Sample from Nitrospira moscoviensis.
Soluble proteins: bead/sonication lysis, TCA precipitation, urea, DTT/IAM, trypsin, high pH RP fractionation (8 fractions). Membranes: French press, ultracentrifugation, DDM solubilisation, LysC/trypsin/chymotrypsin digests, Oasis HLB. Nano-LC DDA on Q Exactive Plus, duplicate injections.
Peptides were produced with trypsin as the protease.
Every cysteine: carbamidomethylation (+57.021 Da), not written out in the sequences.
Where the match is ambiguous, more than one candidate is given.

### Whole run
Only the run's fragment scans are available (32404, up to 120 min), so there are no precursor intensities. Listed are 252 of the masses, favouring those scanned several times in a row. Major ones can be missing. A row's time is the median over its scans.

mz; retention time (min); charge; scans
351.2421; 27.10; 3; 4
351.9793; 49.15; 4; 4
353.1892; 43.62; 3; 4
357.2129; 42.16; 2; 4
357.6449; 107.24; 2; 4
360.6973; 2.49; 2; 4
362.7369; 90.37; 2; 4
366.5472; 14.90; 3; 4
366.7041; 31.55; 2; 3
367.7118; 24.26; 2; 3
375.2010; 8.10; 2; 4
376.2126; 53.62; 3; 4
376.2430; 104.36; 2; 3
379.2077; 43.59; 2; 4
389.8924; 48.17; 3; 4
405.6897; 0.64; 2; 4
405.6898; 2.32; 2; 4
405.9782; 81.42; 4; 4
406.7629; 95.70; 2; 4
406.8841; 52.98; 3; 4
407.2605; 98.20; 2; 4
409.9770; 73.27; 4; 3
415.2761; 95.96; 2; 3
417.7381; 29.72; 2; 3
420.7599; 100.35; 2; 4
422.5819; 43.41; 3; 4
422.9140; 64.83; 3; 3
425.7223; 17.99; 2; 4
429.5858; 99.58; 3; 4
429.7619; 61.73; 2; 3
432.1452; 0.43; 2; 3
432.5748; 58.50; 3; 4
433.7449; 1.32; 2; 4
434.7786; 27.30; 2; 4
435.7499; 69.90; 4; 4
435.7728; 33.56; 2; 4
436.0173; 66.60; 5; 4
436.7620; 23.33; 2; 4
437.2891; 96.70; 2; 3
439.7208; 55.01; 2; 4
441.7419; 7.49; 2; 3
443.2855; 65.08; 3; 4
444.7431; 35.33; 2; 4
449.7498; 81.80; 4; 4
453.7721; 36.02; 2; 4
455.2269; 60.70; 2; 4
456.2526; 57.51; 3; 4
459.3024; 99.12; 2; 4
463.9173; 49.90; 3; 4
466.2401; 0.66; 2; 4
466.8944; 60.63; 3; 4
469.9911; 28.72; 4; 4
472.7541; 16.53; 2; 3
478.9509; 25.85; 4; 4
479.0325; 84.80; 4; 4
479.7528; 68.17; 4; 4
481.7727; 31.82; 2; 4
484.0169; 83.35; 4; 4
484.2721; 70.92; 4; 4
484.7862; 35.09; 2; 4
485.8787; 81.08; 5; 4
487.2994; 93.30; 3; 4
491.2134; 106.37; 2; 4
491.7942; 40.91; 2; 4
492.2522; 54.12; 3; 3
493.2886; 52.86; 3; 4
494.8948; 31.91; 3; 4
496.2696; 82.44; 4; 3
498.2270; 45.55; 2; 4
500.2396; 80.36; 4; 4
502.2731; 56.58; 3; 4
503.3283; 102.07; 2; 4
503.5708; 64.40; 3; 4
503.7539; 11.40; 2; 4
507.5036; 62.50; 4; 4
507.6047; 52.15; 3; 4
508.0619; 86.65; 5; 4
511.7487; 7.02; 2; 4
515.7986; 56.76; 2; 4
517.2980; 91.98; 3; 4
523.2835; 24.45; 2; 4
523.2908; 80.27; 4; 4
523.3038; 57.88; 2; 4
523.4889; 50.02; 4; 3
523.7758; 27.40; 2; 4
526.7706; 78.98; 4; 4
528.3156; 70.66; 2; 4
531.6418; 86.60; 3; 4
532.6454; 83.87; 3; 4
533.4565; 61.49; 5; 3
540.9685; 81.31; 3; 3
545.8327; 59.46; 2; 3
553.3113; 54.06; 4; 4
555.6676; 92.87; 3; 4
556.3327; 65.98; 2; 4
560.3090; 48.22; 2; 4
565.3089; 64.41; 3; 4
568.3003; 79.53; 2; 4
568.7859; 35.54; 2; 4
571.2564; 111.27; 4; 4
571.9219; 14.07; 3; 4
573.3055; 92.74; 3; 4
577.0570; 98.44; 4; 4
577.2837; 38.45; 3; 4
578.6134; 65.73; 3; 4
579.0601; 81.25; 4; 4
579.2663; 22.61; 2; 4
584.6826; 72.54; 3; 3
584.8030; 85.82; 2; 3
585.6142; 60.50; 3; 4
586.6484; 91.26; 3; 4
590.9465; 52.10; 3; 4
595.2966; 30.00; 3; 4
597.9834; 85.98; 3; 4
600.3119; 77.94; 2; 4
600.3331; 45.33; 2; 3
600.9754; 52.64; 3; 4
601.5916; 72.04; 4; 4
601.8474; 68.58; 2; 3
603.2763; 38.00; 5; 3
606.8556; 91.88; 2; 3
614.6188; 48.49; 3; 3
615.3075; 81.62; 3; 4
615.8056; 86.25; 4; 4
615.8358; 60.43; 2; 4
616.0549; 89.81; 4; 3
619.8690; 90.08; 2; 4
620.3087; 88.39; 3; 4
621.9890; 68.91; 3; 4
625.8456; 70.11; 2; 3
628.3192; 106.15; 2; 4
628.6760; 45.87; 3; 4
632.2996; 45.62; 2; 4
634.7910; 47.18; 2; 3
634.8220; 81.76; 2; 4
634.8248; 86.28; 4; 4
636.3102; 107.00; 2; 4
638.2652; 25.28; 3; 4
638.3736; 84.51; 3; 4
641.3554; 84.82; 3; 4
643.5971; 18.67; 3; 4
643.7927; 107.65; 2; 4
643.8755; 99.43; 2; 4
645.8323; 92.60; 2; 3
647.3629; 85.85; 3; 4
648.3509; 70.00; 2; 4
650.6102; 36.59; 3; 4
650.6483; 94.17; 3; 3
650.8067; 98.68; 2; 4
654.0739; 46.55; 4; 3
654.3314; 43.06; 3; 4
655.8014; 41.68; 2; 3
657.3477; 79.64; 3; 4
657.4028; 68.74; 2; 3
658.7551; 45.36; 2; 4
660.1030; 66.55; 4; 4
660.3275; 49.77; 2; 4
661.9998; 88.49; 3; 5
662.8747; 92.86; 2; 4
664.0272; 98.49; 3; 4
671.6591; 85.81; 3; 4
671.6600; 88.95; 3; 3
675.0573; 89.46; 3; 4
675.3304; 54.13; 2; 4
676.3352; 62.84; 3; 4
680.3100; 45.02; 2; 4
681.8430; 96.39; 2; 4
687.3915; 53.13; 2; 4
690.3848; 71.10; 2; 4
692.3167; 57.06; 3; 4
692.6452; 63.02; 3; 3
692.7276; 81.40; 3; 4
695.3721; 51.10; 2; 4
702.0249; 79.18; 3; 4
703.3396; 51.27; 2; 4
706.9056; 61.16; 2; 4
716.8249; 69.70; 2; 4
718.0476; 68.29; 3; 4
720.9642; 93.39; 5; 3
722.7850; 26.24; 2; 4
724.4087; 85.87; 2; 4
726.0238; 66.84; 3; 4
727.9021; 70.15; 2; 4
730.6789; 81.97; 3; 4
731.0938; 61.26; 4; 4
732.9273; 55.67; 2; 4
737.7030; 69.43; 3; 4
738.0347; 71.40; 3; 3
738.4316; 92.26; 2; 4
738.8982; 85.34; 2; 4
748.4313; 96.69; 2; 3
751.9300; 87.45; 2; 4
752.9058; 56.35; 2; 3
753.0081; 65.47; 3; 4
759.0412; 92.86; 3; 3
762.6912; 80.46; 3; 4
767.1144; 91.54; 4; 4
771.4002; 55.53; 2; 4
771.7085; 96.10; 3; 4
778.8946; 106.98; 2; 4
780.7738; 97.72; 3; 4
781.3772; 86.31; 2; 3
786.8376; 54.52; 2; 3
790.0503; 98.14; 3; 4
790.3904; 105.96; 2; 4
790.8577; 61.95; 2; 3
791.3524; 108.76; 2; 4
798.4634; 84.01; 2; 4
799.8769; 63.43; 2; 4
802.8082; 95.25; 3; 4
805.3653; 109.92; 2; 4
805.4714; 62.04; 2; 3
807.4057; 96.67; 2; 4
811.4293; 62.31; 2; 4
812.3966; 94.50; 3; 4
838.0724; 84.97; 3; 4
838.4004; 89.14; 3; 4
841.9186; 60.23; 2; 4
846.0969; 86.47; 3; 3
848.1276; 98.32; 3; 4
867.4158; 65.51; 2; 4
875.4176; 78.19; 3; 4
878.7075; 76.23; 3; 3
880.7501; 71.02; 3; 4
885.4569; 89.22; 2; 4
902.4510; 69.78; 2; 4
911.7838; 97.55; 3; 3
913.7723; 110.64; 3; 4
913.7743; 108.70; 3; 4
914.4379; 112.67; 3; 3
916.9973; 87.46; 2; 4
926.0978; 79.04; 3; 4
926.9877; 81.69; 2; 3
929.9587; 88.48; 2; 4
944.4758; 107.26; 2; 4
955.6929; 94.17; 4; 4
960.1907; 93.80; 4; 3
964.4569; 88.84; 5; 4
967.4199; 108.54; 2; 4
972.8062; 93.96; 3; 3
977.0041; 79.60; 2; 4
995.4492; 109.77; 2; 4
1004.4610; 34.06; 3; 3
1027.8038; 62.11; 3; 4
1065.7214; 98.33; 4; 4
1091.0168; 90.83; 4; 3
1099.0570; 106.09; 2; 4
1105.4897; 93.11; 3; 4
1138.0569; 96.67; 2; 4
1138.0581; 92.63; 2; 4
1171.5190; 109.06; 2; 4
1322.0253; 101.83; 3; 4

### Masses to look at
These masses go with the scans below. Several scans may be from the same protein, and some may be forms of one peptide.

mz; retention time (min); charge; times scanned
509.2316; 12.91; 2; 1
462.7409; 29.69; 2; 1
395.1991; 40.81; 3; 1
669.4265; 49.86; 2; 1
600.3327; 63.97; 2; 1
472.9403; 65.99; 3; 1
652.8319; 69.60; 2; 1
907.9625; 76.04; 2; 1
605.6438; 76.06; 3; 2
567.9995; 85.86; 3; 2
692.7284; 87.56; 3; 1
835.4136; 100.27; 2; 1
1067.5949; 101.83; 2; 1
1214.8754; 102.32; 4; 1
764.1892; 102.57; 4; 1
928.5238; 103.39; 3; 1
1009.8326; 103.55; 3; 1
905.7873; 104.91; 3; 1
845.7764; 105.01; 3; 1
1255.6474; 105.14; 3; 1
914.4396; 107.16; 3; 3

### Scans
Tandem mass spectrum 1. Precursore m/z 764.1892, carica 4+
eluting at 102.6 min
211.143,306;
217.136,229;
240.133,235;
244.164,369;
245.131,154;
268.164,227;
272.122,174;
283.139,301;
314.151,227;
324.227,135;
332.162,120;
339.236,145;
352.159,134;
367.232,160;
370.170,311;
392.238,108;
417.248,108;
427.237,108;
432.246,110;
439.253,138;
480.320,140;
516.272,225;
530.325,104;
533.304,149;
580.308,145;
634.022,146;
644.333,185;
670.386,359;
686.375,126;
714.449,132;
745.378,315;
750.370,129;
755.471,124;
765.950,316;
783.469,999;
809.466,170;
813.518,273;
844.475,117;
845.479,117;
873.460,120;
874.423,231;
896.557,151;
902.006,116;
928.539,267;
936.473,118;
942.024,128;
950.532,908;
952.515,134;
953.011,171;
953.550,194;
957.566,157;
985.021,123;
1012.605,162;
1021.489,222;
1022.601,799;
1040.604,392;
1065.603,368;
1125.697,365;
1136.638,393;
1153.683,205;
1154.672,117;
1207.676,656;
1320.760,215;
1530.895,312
Best match: LREISALLGSLPGQSPLIAAHDVALLIER selected as M+1 (almost certain, 99%)
Interpreted peaks: 211.143 int LP, 268.164 int LPG, 283.139 int PGQ, 324.227 int PLI, 352.159 int HDV, 370.170 int PGQS, 392.238 b7^2, 417.248 y3, 530.325 y4, 533.304 y9^2, 580.308 int PGQSPL, 634.022 y18^3, 670.386 b6, 714.449 y6, 755.471 a7, 765.950 y14^2, 783.469 b7, 809.466 y15^2, 813.518 y7, 896.557 b8, 902.006 y17^2, 928.539 y8, 942.024 y18-NH3^2, 950.532 y18^2, 1012.605 a10, 1022.601 b10-H2O, 1040.604 b10, 1065.603 y9, 1125.697 a11, 1136.638 y10, 1153.683 b11, 1207.676 y11, 1320.760 y12, 1530.895 y14

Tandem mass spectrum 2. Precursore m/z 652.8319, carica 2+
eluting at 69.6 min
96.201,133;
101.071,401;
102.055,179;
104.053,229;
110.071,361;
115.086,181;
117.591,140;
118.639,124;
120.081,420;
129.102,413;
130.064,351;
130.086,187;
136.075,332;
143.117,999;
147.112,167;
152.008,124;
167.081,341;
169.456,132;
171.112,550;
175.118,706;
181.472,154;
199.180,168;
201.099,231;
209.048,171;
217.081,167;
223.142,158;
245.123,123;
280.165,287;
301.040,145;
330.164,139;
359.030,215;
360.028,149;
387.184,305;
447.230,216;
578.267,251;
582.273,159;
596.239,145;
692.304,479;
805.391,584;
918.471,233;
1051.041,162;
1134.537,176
Best match: GITDILNMNGTR (almost certain, 99%)
Interpreted peaks: 104.053 imm(M), 143.117 a2, 171.112 b2, 175.118 y1, 217.081 int TD, 330.164 int ITD, 387.184 b4, 447.230 y4, 578.267 y5, 692.304 y6, 805.391 y7, 918.471 y8, 1134.537 y10

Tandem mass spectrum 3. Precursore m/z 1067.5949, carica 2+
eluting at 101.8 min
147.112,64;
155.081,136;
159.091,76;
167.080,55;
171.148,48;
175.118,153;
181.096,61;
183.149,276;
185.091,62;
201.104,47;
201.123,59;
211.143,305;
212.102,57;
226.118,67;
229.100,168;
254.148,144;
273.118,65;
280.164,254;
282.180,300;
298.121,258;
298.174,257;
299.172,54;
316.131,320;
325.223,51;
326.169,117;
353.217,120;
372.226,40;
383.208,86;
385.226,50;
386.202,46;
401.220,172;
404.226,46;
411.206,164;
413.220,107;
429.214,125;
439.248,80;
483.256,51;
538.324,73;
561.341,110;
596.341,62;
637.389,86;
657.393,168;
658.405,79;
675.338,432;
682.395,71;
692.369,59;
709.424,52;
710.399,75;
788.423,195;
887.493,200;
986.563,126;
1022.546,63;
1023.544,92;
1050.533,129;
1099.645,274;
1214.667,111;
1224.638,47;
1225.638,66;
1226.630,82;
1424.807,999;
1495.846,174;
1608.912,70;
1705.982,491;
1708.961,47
Best match: MPSLPLAPIDLVVLPSSSAAR (almost certain, 99%)
Interpreted peaks: 167.080 int PS-H2O, 175.118 y1, 183.149 int LP-CO, 185.091 int PS, 201.104 a2, 201.123 int SL, 211.143 int LP, 229.100 b2, 280.164 int PSL-H2O, 282.180 int PLA, 298.121 b3-H2O, 298.174 int PSL, 316.131 b3, 326.169 int PID, 401.220 a4, 404.226 y4, 411.206 b4-H2O, 429.214 b4, 538.324 int PIDLV, 637.389 int PIDLVV, 675.338 y7, 692.369 b7-H2O, 788.423 y8, 887.493 y9, 986.563 y10, 1099.645 y11, 1214.667 y12, 1424.807 y14, 1495.846 y15, 1608.912 y16, 1705.982 y17

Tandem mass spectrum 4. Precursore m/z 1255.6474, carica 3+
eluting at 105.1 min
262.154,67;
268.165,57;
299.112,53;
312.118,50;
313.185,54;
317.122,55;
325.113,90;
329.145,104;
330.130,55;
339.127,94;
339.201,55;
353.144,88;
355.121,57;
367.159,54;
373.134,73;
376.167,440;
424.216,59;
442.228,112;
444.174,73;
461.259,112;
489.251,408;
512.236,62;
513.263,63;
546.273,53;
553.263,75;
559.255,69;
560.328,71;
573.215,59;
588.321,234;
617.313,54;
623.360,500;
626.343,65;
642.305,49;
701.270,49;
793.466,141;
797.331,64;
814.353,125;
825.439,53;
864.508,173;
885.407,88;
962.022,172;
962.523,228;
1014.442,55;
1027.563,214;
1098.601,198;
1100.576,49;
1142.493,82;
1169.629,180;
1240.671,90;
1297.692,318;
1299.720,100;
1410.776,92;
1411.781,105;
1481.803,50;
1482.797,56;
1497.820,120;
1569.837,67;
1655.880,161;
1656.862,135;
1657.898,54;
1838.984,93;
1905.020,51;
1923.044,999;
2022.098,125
Best match: GGEEAEQLAEAGIPFMIVPGISSALGAAAYAGIPLTHR (almost certain, 99%)
Interpreted peaks: 268.165 int GIP, 312.118 int EEA-H2O, 313.185 int QLA, 329.145 int AEQ, 330.130 int EEA, 339.201 int AGIP, 355.121 b4-H2O, 373.134 b4, 376.167 int PFM, 442.228 int AEQL, 444.174 b5, 489.251 int IPFM, 513.263 int PGISSA, 573.215 b6, 588.321 int PFMIV, 623.360 y5, 701.270 b7, 793.466 y7, 797.331 b8-NH3, 814.353 b8, 864.508 y8, 962.022 y20^2, 962.523 y20^2 iso1, 1014.442 b10, 1027.563 y9, 1098.601 y10, 1142.493 b12, 1169.629 y11, 1240.671 y12, 1297.692 y13, 1410.776 y14, 1411.781 y14 iso1, 1481.803 y15, 1482.797 y15 iso1, 1655.880 y17, 1905.020 y20-H2O, 1923.044 y20, 2022.098 y21

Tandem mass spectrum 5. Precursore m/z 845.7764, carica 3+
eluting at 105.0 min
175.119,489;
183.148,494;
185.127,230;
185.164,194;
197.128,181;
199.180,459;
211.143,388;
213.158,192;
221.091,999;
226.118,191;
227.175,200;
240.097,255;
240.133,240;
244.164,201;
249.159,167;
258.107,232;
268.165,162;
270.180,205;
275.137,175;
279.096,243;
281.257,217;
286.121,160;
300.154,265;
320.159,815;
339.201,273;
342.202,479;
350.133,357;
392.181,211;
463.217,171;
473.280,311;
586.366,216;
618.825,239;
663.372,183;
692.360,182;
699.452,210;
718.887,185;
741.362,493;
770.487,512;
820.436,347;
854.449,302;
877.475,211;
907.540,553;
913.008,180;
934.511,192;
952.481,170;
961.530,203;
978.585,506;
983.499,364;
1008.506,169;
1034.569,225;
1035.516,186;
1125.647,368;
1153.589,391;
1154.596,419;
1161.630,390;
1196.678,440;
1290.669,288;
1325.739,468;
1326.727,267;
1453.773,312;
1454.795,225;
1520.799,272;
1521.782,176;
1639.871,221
Best match: YGVLYDALWQEAFAHALLAAVGR selected as M+1 (almost certain, 99%)
Interpreted peaks: 175.119 y1, 221.091 b2, 270.180 int GVL, 300.154 int DAL, 320.159 b3, 350.133 int YDA, 392.181 int LYD, 463.217 int LYDA, 473.280 y5, 586.366 y6, 663.372 y13^2, 699.452 y7, 718.887 y14-NH3^2, 770.487 y8, 820.436 y15^2, 907.540 y9, 978.585 y10, 1125.647 y11, 1196.678 y12, 1325.739 y13, 1453.773 y14, 1639.871 y15

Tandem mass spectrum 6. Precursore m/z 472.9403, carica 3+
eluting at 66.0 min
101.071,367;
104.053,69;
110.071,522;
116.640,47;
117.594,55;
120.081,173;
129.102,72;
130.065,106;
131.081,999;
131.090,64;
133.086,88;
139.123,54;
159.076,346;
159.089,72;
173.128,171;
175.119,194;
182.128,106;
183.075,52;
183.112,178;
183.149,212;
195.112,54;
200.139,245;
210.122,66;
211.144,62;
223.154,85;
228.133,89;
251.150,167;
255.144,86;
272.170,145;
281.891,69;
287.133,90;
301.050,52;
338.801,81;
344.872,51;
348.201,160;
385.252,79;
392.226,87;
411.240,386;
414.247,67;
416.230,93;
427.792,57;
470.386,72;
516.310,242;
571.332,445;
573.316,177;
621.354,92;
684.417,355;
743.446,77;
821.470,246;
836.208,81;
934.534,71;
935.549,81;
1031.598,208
Best match: SAQVPLHLWLPR (almost certain, 99%)
Interpreted peaks: 101.071 imm(Q), 110.071 imm(H), 131.081 a2, 159.076 b2, 159.089 imm(W), 175.119 y1, 183.149 int PL-CO, 200.139 int QV-CO, 211.144 int PL, 223.154 int LH-CO, 228.133 int QV, 251.150 int LH, 255.144 y2-NH3, 272.170 y2, 287.133 b3, 348.201 int PLH, 385.252 y3, 411.240 y6^2, 516.310 y8^2, 571.332 y4, 573.316 b10^2, 621.354 y10-NH3^2, 684.417 y5, 821.470 y6, 1031.598 y8

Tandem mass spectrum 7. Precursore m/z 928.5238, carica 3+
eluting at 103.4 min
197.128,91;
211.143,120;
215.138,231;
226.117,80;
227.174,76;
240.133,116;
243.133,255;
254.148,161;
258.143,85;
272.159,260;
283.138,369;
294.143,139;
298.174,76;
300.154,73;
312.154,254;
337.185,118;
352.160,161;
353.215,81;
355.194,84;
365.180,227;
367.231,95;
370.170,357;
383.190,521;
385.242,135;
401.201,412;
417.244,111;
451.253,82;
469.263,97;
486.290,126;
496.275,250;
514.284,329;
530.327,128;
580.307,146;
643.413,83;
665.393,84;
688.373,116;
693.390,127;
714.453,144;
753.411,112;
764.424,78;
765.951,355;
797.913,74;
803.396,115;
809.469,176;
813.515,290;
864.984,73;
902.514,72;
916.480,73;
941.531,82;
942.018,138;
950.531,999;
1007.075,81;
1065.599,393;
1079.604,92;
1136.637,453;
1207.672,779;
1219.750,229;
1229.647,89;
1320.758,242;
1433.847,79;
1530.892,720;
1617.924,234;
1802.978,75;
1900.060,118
Best match: EISALLGSLPGQSPLIAAHDVALLIER (almost certain, 99%)
Interpreted peaks: 211.143 int LP, 215.138 a2, 227.174 int LL, 240.133 int LGS-H2O, 243.133 b2, 254.148 int ISA-H2O, 258.143 int LGS, 272.159 int ISA, 283.138 int PGQ, 298.174 int SLP, 312.154 b3-H2O, 352.160 int HDV, 355.194 int GSLP, 370.170 int PGQS, 383.190 b4-H2O, 385.242 int ISAL, 401.201 b4, 417.244 y3, 486.290 a5, 496.275 b5-H2O, 514.284 b5, 530.327 y4, 580.307 int PGQSPL, 643.413 y5, 714.453 y6, 753.411 b8-H2O, 765.951 y14^2, 809.469 y15^2, 813.515 y7, 864.984 y16-NH3^2, 941.531 y18-H2O^2, 942.018 y18-NH3^2, 950.531 y18^2, 1007.075 y19^2, 1065.599 y9, 1136.637 y10, 1207.672 y11, 1320.758 y12, 1433.847 y13, 1530.892 y14, 1617.924 y15, 1900.060 y18

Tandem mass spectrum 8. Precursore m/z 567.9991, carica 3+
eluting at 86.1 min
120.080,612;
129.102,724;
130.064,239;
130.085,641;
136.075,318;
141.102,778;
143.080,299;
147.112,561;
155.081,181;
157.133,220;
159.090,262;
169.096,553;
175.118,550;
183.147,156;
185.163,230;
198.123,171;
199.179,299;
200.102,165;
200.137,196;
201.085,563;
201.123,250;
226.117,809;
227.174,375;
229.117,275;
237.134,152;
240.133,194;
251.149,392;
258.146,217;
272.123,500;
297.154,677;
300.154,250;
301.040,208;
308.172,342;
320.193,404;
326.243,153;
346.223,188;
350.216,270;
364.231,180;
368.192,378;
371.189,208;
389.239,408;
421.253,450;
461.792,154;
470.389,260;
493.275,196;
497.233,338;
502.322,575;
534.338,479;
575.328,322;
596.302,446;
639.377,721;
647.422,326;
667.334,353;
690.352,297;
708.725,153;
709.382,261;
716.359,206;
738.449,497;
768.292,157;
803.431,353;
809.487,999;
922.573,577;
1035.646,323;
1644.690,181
Best match: APQAAEVLLAVHLLEK (almost certain, 99%)
Interpreted peaks: 129.102 y1-H2O, 130.085 y1-NH3, 141.102 a2, 147.112 y1, 169.096 b2, 258.146 y2-H2O, 272.123 int AAE, 297.154 b3, 300.154 int AEV, 308.172 int AVH, 320.193 y5^2, 326.243 int VLL, 350.216 int VHL, 364.231 int HLL, 368.192 b4, 371.189 int AAEV, 389.239 y3, 421.253 int LAVH, 461.792 y8^2, 493.275 int HLLE, 497.233 int PQAAE, 502.322 y4, 596.302 int PQAAEV, 639.377 y5, 667.334 b7, 738.449 y6, 809.487 y7, 922.573 y8, 1035.646 y9

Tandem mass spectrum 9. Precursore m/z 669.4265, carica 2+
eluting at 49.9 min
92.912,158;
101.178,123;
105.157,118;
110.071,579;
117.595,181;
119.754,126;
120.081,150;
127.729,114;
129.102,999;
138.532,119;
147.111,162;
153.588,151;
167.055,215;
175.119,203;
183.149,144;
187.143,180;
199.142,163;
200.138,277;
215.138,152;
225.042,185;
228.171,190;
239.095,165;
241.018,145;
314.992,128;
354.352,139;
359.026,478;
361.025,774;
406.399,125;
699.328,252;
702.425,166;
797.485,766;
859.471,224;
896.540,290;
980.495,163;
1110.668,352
Best match: KVTIVPVEVVVR (highly likely, 90%)
Interpreted peaks: 175.119 y1, 228.171 b2, 797.485 y7, 896.540 y8, 1110.668 y10

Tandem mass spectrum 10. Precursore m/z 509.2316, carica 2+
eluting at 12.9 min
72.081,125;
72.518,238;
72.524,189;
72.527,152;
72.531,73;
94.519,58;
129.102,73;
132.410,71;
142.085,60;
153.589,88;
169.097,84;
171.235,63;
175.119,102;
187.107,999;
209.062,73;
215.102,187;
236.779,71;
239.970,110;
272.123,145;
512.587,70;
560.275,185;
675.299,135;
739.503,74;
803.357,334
Best match: DVGADAEQGR (almost certain, 99%)
Interpreted peaks: 72.081 imm(V), 175.119 y1, 187.107 a2, 215.102 b2, 272.123 b3, 560.275 y5, 675.299 y6, 803.357 y8

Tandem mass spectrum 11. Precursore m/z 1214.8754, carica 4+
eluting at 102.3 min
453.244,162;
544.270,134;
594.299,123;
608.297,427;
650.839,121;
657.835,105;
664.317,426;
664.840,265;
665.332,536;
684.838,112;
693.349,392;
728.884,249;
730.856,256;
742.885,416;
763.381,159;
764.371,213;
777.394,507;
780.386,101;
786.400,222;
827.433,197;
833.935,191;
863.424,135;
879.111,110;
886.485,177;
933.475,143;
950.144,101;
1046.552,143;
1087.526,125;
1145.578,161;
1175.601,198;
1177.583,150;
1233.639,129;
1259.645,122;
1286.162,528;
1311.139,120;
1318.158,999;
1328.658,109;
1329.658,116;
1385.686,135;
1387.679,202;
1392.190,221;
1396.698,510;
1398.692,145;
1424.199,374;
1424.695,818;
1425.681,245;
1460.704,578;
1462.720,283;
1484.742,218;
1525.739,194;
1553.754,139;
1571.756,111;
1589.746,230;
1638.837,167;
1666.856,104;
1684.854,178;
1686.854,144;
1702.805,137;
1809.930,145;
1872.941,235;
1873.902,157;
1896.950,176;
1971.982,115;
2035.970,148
Best match: not identified

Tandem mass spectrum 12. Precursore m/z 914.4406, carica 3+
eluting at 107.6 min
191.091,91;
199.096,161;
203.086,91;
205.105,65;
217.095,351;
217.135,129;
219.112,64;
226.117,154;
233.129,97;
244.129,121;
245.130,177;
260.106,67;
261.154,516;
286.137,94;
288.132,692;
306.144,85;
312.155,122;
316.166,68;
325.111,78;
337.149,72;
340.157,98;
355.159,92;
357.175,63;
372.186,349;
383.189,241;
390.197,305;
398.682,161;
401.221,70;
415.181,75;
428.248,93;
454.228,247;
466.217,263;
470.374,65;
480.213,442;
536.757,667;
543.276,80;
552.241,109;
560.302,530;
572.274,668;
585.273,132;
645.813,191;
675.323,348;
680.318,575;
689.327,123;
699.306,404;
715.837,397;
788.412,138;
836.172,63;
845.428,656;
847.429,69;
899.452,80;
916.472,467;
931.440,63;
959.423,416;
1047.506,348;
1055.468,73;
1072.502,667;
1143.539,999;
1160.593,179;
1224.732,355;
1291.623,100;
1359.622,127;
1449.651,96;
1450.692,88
Best match: unidentified
Some peaks fit a peptide that may have been co-isolated: FPDPGANPYLAFSAMLMAGLDGIENK, 3+, precursor 913.77. Ions: 245.130 b2, 261.154 y2, 390.197 y3, 560.302 y5, 699.306 b7, 788.412 y7, 916.472 y9, 959.423 b9, 1072.502 b10, 1143.539 b11, 1160.593 y11

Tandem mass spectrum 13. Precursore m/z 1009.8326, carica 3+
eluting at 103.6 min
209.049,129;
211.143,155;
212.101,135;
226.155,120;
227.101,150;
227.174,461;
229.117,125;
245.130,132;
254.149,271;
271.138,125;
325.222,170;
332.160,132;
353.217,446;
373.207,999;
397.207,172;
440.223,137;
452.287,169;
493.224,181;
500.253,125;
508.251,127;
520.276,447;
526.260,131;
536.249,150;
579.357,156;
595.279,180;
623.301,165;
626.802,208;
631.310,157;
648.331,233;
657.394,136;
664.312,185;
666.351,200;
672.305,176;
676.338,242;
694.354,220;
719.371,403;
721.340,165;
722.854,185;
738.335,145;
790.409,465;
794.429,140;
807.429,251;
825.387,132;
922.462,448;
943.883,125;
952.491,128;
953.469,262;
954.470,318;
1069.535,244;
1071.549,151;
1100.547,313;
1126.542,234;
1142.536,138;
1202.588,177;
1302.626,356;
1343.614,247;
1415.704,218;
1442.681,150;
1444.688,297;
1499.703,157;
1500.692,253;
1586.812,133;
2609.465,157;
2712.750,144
Best match: LADAHSVLDFGCGVGILTTFYAAQFPEK (almost certain, 99%)
Interpreted peaks: 227.101 int PE, 227.174 int IL, 229.117 int LD, 245.130 int FP, 271.138 int AAQ, 373.207 y3, 508.251 b5, 520.276 y4, 526.260 b10-H2O^2, 595.279 b6, 631.310 y5-NH3, 648.331 y5, 666.351 a7, 672.305 b13^2, 676.338 b7-H2O, 694.354 b7, 719.371 y6, 790.409 y7, 807.429 b8, 922.462 b9, 953.469 y8, 954.470 y8 iso1, 1069.535 b10, 1100.547 y9, 1126.542 b11, 1302.626 y11, 1343.614 b13, 1415.704 y12, 1442.681 b14, 1499.703 b15

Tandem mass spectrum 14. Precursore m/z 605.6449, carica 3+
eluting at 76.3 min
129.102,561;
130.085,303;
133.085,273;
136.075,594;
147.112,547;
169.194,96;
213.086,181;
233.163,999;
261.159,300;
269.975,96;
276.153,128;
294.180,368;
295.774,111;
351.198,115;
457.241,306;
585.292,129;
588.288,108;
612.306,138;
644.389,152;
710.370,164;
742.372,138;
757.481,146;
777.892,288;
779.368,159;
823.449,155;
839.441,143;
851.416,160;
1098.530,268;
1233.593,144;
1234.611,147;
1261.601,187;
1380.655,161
Best match: IFATARPDQVMQYFK (almost certain, 99%)
Interpreted peaks: 129.102 y1-H2O, 130.085 y1-NH3, 136.075 imm(Y), 147.112 y1, 213.086 int PD, 233.163 a2, 261.159 b2, 294.180 y2, 457.241 y3, 585.292 y4, 742.372 y12^2, 777.892 y13^2, 851.416 y14^2

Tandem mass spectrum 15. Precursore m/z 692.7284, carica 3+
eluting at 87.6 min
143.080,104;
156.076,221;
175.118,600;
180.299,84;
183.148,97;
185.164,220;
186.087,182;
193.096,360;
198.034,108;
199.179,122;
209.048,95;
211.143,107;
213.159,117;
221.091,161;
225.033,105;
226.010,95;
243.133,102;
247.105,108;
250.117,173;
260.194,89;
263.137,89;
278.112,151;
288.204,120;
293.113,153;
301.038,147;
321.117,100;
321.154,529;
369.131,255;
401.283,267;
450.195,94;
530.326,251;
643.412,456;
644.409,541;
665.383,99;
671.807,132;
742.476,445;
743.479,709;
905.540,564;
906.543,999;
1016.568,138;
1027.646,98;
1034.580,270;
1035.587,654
Best match: QALTVAEIMRGVYSRILR (about even, 50%); other (about even, 50%)
Interpreted peaks: 175.118 y1, 288.204 y2, 401.283 y3, 644.409 y5, 906.543 y7
Probable co-eluting peptide: AGGYEYVIEILR, 2+, precursor 691.87. Ions: 186.087 b3, 530.326 y4, 643.412 y5, 742.476 y6, 905.540 y7, 1034.580 y8

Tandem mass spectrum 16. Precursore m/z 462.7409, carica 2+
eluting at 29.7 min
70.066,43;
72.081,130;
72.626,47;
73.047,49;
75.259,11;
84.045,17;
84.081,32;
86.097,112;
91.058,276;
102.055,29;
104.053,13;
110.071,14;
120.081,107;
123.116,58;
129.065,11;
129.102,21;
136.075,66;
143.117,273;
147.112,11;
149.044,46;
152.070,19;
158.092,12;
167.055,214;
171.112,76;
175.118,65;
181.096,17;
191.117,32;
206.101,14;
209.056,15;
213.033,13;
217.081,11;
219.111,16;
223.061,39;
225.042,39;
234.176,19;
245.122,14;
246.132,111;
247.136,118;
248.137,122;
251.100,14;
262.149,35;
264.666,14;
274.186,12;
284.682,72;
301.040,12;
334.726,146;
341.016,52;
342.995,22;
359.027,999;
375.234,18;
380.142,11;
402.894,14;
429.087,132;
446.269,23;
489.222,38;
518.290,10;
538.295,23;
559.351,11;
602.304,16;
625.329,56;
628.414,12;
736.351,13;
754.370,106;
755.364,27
Best match: AVESYLSR (almost certain, 99%)
Interpreted peaks: 72.081 imm(V), 84.045 imm(E-H2O), 86.097 imm(L/I), 102.055 imm(E), 136.075 imm(Y), 143.117 a2, 158.092 y1-NH3, 171.112 b2, 175.118 y1, 245.122 y2-NH3, 262.149 y2, 375.234 y3, 380.142 int ESY, 538.295 y4, 625.329 y5, 754.370 y6

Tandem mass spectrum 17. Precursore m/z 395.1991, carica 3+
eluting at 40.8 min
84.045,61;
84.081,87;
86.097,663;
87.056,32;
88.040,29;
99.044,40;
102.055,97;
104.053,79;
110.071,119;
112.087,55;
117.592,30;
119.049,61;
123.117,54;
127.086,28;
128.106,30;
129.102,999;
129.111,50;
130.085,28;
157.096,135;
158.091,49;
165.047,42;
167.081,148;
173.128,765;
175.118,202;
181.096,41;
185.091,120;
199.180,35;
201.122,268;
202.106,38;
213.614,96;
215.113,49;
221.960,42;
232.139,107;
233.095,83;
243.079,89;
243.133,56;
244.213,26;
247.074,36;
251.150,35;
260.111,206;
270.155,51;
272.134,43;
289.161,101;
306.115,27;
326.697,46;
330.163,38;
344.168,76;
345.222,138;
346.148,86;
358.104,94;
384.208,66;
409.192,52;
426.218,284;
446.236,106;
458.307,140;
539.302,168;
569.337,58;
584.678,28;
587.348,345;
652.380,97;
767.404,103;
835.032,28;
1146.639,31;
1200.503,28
Best match: GVEMDLLHNR (almost certain, 99%)
Interpreted peaks: 84.045 imm(E-H2O), 86.097 imm(L/I), 87.056 imm(N), 88.040 imm(D), 102.055 imm(E), 104.053 imm(M), 110.071 imm(H), 112.087 imm(R-NH3), 129.102 a2, 129.111 imm(R), 157.096 b2, 158.091 y1-NH3, 175.118 y1, 213.614 y3^2, 247.074 int MD, 251.150 int LH, 270.155 y4^2, 272.134 y2-NH3, 289.161 y2, 326.697 y5^2, 384.208 y6^2, 409.192 y3-NH3, 426.218 y3, 539.302 y4, 652.380 y5

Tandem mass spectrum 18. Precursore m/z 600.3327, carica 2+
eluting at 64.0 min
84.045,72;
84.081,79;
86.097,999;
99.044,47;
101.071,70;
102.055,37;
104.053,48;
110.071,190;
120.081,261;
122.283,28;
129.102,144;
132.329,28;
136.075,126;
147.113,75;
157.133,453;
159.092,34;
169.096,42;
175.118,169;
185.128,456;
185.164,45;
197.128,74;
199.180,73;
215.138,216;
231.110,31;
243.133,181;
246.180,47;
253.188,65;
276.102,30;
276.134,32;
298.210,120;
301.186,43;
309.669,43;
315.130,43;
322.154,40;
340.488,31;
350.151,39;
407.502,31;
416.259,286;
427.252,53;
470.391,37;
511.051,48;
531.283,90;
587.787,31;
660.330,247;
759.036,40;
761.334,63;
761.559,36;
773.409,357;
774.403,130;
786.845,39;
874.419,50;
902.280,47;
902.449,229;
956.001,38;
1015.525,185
Best match: ALLEIEDAGLR (almost certain, 99%)
Interpreted peaks: 84.045 imm(E-H2O), 86.097 imm(L/I), 102.055 imm(E), 157.133 a2, 175.118 y1, 185.128 b2, 215.138 int LE-CO, 243.133 int LE, 298.210 b3, 322.154 y6-NH3^2, 416.259 y4, 427.252 b4, 531.283 y5, 660.330 y6, 773.409 y7, 902.449 y8, 1015.525 y9

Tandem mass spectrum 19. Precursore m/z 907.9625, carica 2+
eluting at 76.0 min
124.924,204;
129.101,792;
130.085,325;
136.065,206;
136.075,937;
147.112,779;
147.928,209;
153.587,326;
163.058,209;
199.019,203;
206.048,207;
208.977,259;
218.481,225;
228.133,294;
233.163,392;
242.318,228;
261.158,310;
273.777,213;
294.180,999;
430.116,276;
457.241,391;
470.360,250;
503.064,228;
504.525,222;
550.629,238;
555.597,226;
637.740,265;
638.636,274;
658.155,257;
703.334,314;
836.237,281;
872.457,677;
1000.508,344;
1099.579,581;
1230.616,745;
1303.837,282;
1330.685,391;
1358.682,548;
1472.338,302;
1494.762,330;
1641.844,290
Same neutral mass as scan 14, at another charge and at about the same time. The peaks in common include scan 14's b2, y1, y2 and y3.
Best match: IFATARPDQVMQYFK (almost certain, 99%)
Interpreted peaks: 129.101 y1-H2O, 130.085 y1-NH3, 136.075 imm(Y), 147.112 y1, 228.133 int QV, 233.163 a2, 261.158 b2, 294.180 y2, 457.241 y3, 872.457 b8, 1000.508 b9, 1099.579 b10, 1230.616 b11, 1330.685 a12, 1358.682 b12

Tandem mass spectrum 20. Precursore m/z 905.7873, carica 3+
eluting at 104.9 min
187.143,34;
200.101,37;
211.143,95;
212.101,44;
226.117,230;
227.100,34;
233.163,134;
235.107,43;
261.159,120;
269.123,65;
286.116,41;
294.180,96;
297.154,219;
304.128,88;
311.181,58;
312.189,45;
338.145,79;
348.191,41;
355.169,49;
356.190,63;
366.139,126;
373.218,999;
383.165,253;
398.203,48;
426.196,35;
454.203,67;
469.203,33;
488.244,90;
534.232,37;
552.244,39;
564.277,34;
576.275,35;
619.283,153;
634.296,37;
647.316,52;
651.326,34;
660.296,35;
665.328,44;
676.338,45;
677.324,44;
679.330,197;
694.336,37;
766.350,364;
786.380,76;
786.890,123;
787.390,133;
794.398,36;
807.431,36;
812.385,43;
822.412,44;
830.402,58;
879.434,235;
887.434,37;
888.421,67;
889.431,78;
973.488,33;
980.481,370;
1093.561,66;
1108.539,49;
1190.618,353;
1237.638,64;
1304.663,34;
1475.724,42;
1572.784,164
Best match: FSLGKDFFGRPYDRLSPSADQSPK (less likely, 30%); other (more likely than not, 70%)
Interpreted peaks: 235.107 b2, 348.191 b3, 398.203 b7^2, 812.385 y8-NH3, 887.434 y16^2

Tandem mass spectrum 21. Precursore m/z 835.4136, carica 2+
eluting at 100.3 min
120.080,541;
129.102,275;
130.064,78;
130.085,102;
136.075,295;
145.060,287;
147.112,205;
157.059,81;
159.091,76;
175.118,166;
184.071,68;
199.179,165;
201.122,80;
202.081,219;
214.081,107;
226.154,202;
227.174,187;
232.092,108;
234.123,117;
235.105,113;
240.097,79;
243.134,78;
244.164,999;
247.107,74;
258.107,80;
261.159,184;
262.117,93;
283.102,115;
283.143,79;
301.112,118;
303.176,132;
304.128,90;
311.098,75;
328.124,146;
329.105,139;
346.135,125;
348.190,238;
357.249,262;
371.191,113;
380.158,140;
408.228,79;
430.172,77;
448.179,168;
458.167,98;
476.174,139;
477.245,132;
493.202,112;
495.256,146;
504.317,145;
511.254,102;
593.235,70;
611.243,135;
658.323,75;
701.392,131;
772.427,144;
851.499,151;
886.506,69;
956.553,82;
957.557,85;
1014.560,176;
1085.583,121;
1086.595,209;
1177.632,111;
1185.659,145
Best match: SGSNFYYSFLFLPK (almost certain, 99%)
Interpreted peaks: 120.080 imm(F), 129.102 y1-H2O, 130.085 y1-NH3, 136.075 imm(Y), 145.060 b2, 147.112 y1, 184.071 int SN-H2O, 202.081 int SN, 214.081 b3-H2O, 226.154 y2-H2O, 232.092 b3, 234.123 int NF-CO, 235.105 int SF, 244.164 y2, 261.159 int FL, 262.117 int NF, 328.124 b4-H2O, 329.105 b4-NH3, 346.135 b4, 348.190 int SFL, 357.249 y3, 408.228 int FLF, 476.174 b5-NH3, 493.202 b5, 495.256 int SFLF, 504.317 y4, 511.254 int YSFL, 851.499 y7, 1014.560 y8, 1177.632 y9
Probable co-eluting peptide: ILEQVEALAGVLEQR, 2+, precursor 834.47. Ions: 175.118 y1, 227.174 b2, 303.176 y2, 701.392 y6, 772.427 y7, 956.553 y9, 1085.583 y10

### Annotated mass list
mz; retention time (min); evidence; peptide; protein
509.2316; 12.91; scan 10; DVGADAEQGR; crtB
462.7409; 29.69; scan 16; AVESYLSR; Maltokinase (A0A0K2GH40)
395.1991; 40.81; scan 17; GVEMDLLHNR; crtB
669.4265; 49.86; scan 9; KVTIVPVEVVVR; purC
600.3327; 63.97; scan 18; ALLEIEDAGLR; Maltokinase (A0A0K2GH40)
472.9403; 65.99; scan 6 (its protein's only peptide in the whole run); SAQVPLHLWLPR; Putative NADH-quinone oxidoreductase, subunit L (A0A0K2GKR9) (rests on one peptide)
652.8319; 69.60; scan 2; GITDILNMNGTR; Maltokinase (A0A0K2GH40)
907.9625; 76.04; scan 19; IFATARPDQVMQYFK; purC
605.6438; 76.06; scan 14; IFATARPDQVMQYFK; purC
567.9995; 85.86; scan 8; APQAAEVLLAVHLLEK; Maltokinase (A0A0K2GH40)
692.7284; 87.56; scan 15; QALTVAEIMRGVYSRILR (uncertain); crtB, if the peptide is right
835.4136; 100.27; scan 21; SGSNFYYSFLFLPK; crtB
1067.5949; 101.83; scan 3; MPSLPLAPIDLVVLPSSSAAR; cobA
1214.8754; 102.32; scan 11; unlabelled; -
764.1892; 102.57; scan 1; LREISALLGSLPGQSPLIAAHDVALLIER selected as M+1; Uncharacterized protein (A0A0K2G9N3)
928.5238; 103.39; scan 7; EISALLGSLPGQSPLIAAHDVALLIER; Uncharacterized protein (A0A0K2G9N3)
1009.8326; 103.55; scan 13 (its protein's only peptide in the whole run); LADAHSVLDFGCGVGILTTFYAAQFPEK; Methyltransferase domain-containing protein (A0A0K2GBY6) (rests on one peptide)
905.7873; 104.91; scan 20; FSLGKDFFGRPYDRLSPSADQSPK (only a guess); Uncharacterized protein (A0A0K2G9N3), if the peptide is right
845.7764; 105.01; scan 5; YGVLYDALWQEAFAHALLAAVGR selected as M+1; Maltokinase (A0A0K2GH40)
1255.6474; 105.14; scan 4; GGEEAEQLAEAGIPFMIVPGISSALGAAAYAGIPLTHR; cobA
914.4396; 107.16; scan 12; unlabelled; -

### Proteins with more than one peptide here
- Scans 1 and 7: 2 peptides of Uncharacterized protein (NITMOv2_1138, A0A0K2G9N3). These scans cover residues 91-119 of its 127 residues. Scan 20 may belong here too.
- Scans 2, 5, 8, 16 and 18: 5 peptides of Maltokinase (NITMOv2_3869, A0A0K2GH40). These scans cover residues 122-144, 262-269, 389-399, 503-518 and 540-551 of its 558 residues.
- Scans 3 and 4: 2 peptides of uroporphyrinogen-III C-methyltransferase (cobA, A0A0K2GAM7). These scans cover residues 103-140 and 414-434 of its 491 residues.
- Scans 9, 14 and 19: 2 peptides of Phosphoribosylaminoimidazole-succinocarboxamide synthase (purC, A0A0K2G9W0). These scans cover residues 16-30 and 84-95 of its 235 residues.
- Scans 10, 17 and 21: 3 peptides of Phytoene synthase (crtB, A0A0K2GA75). These scans cover residues 17-30, 106-115 and 167-176 of its 286 residues. Scan 15 may belong here too.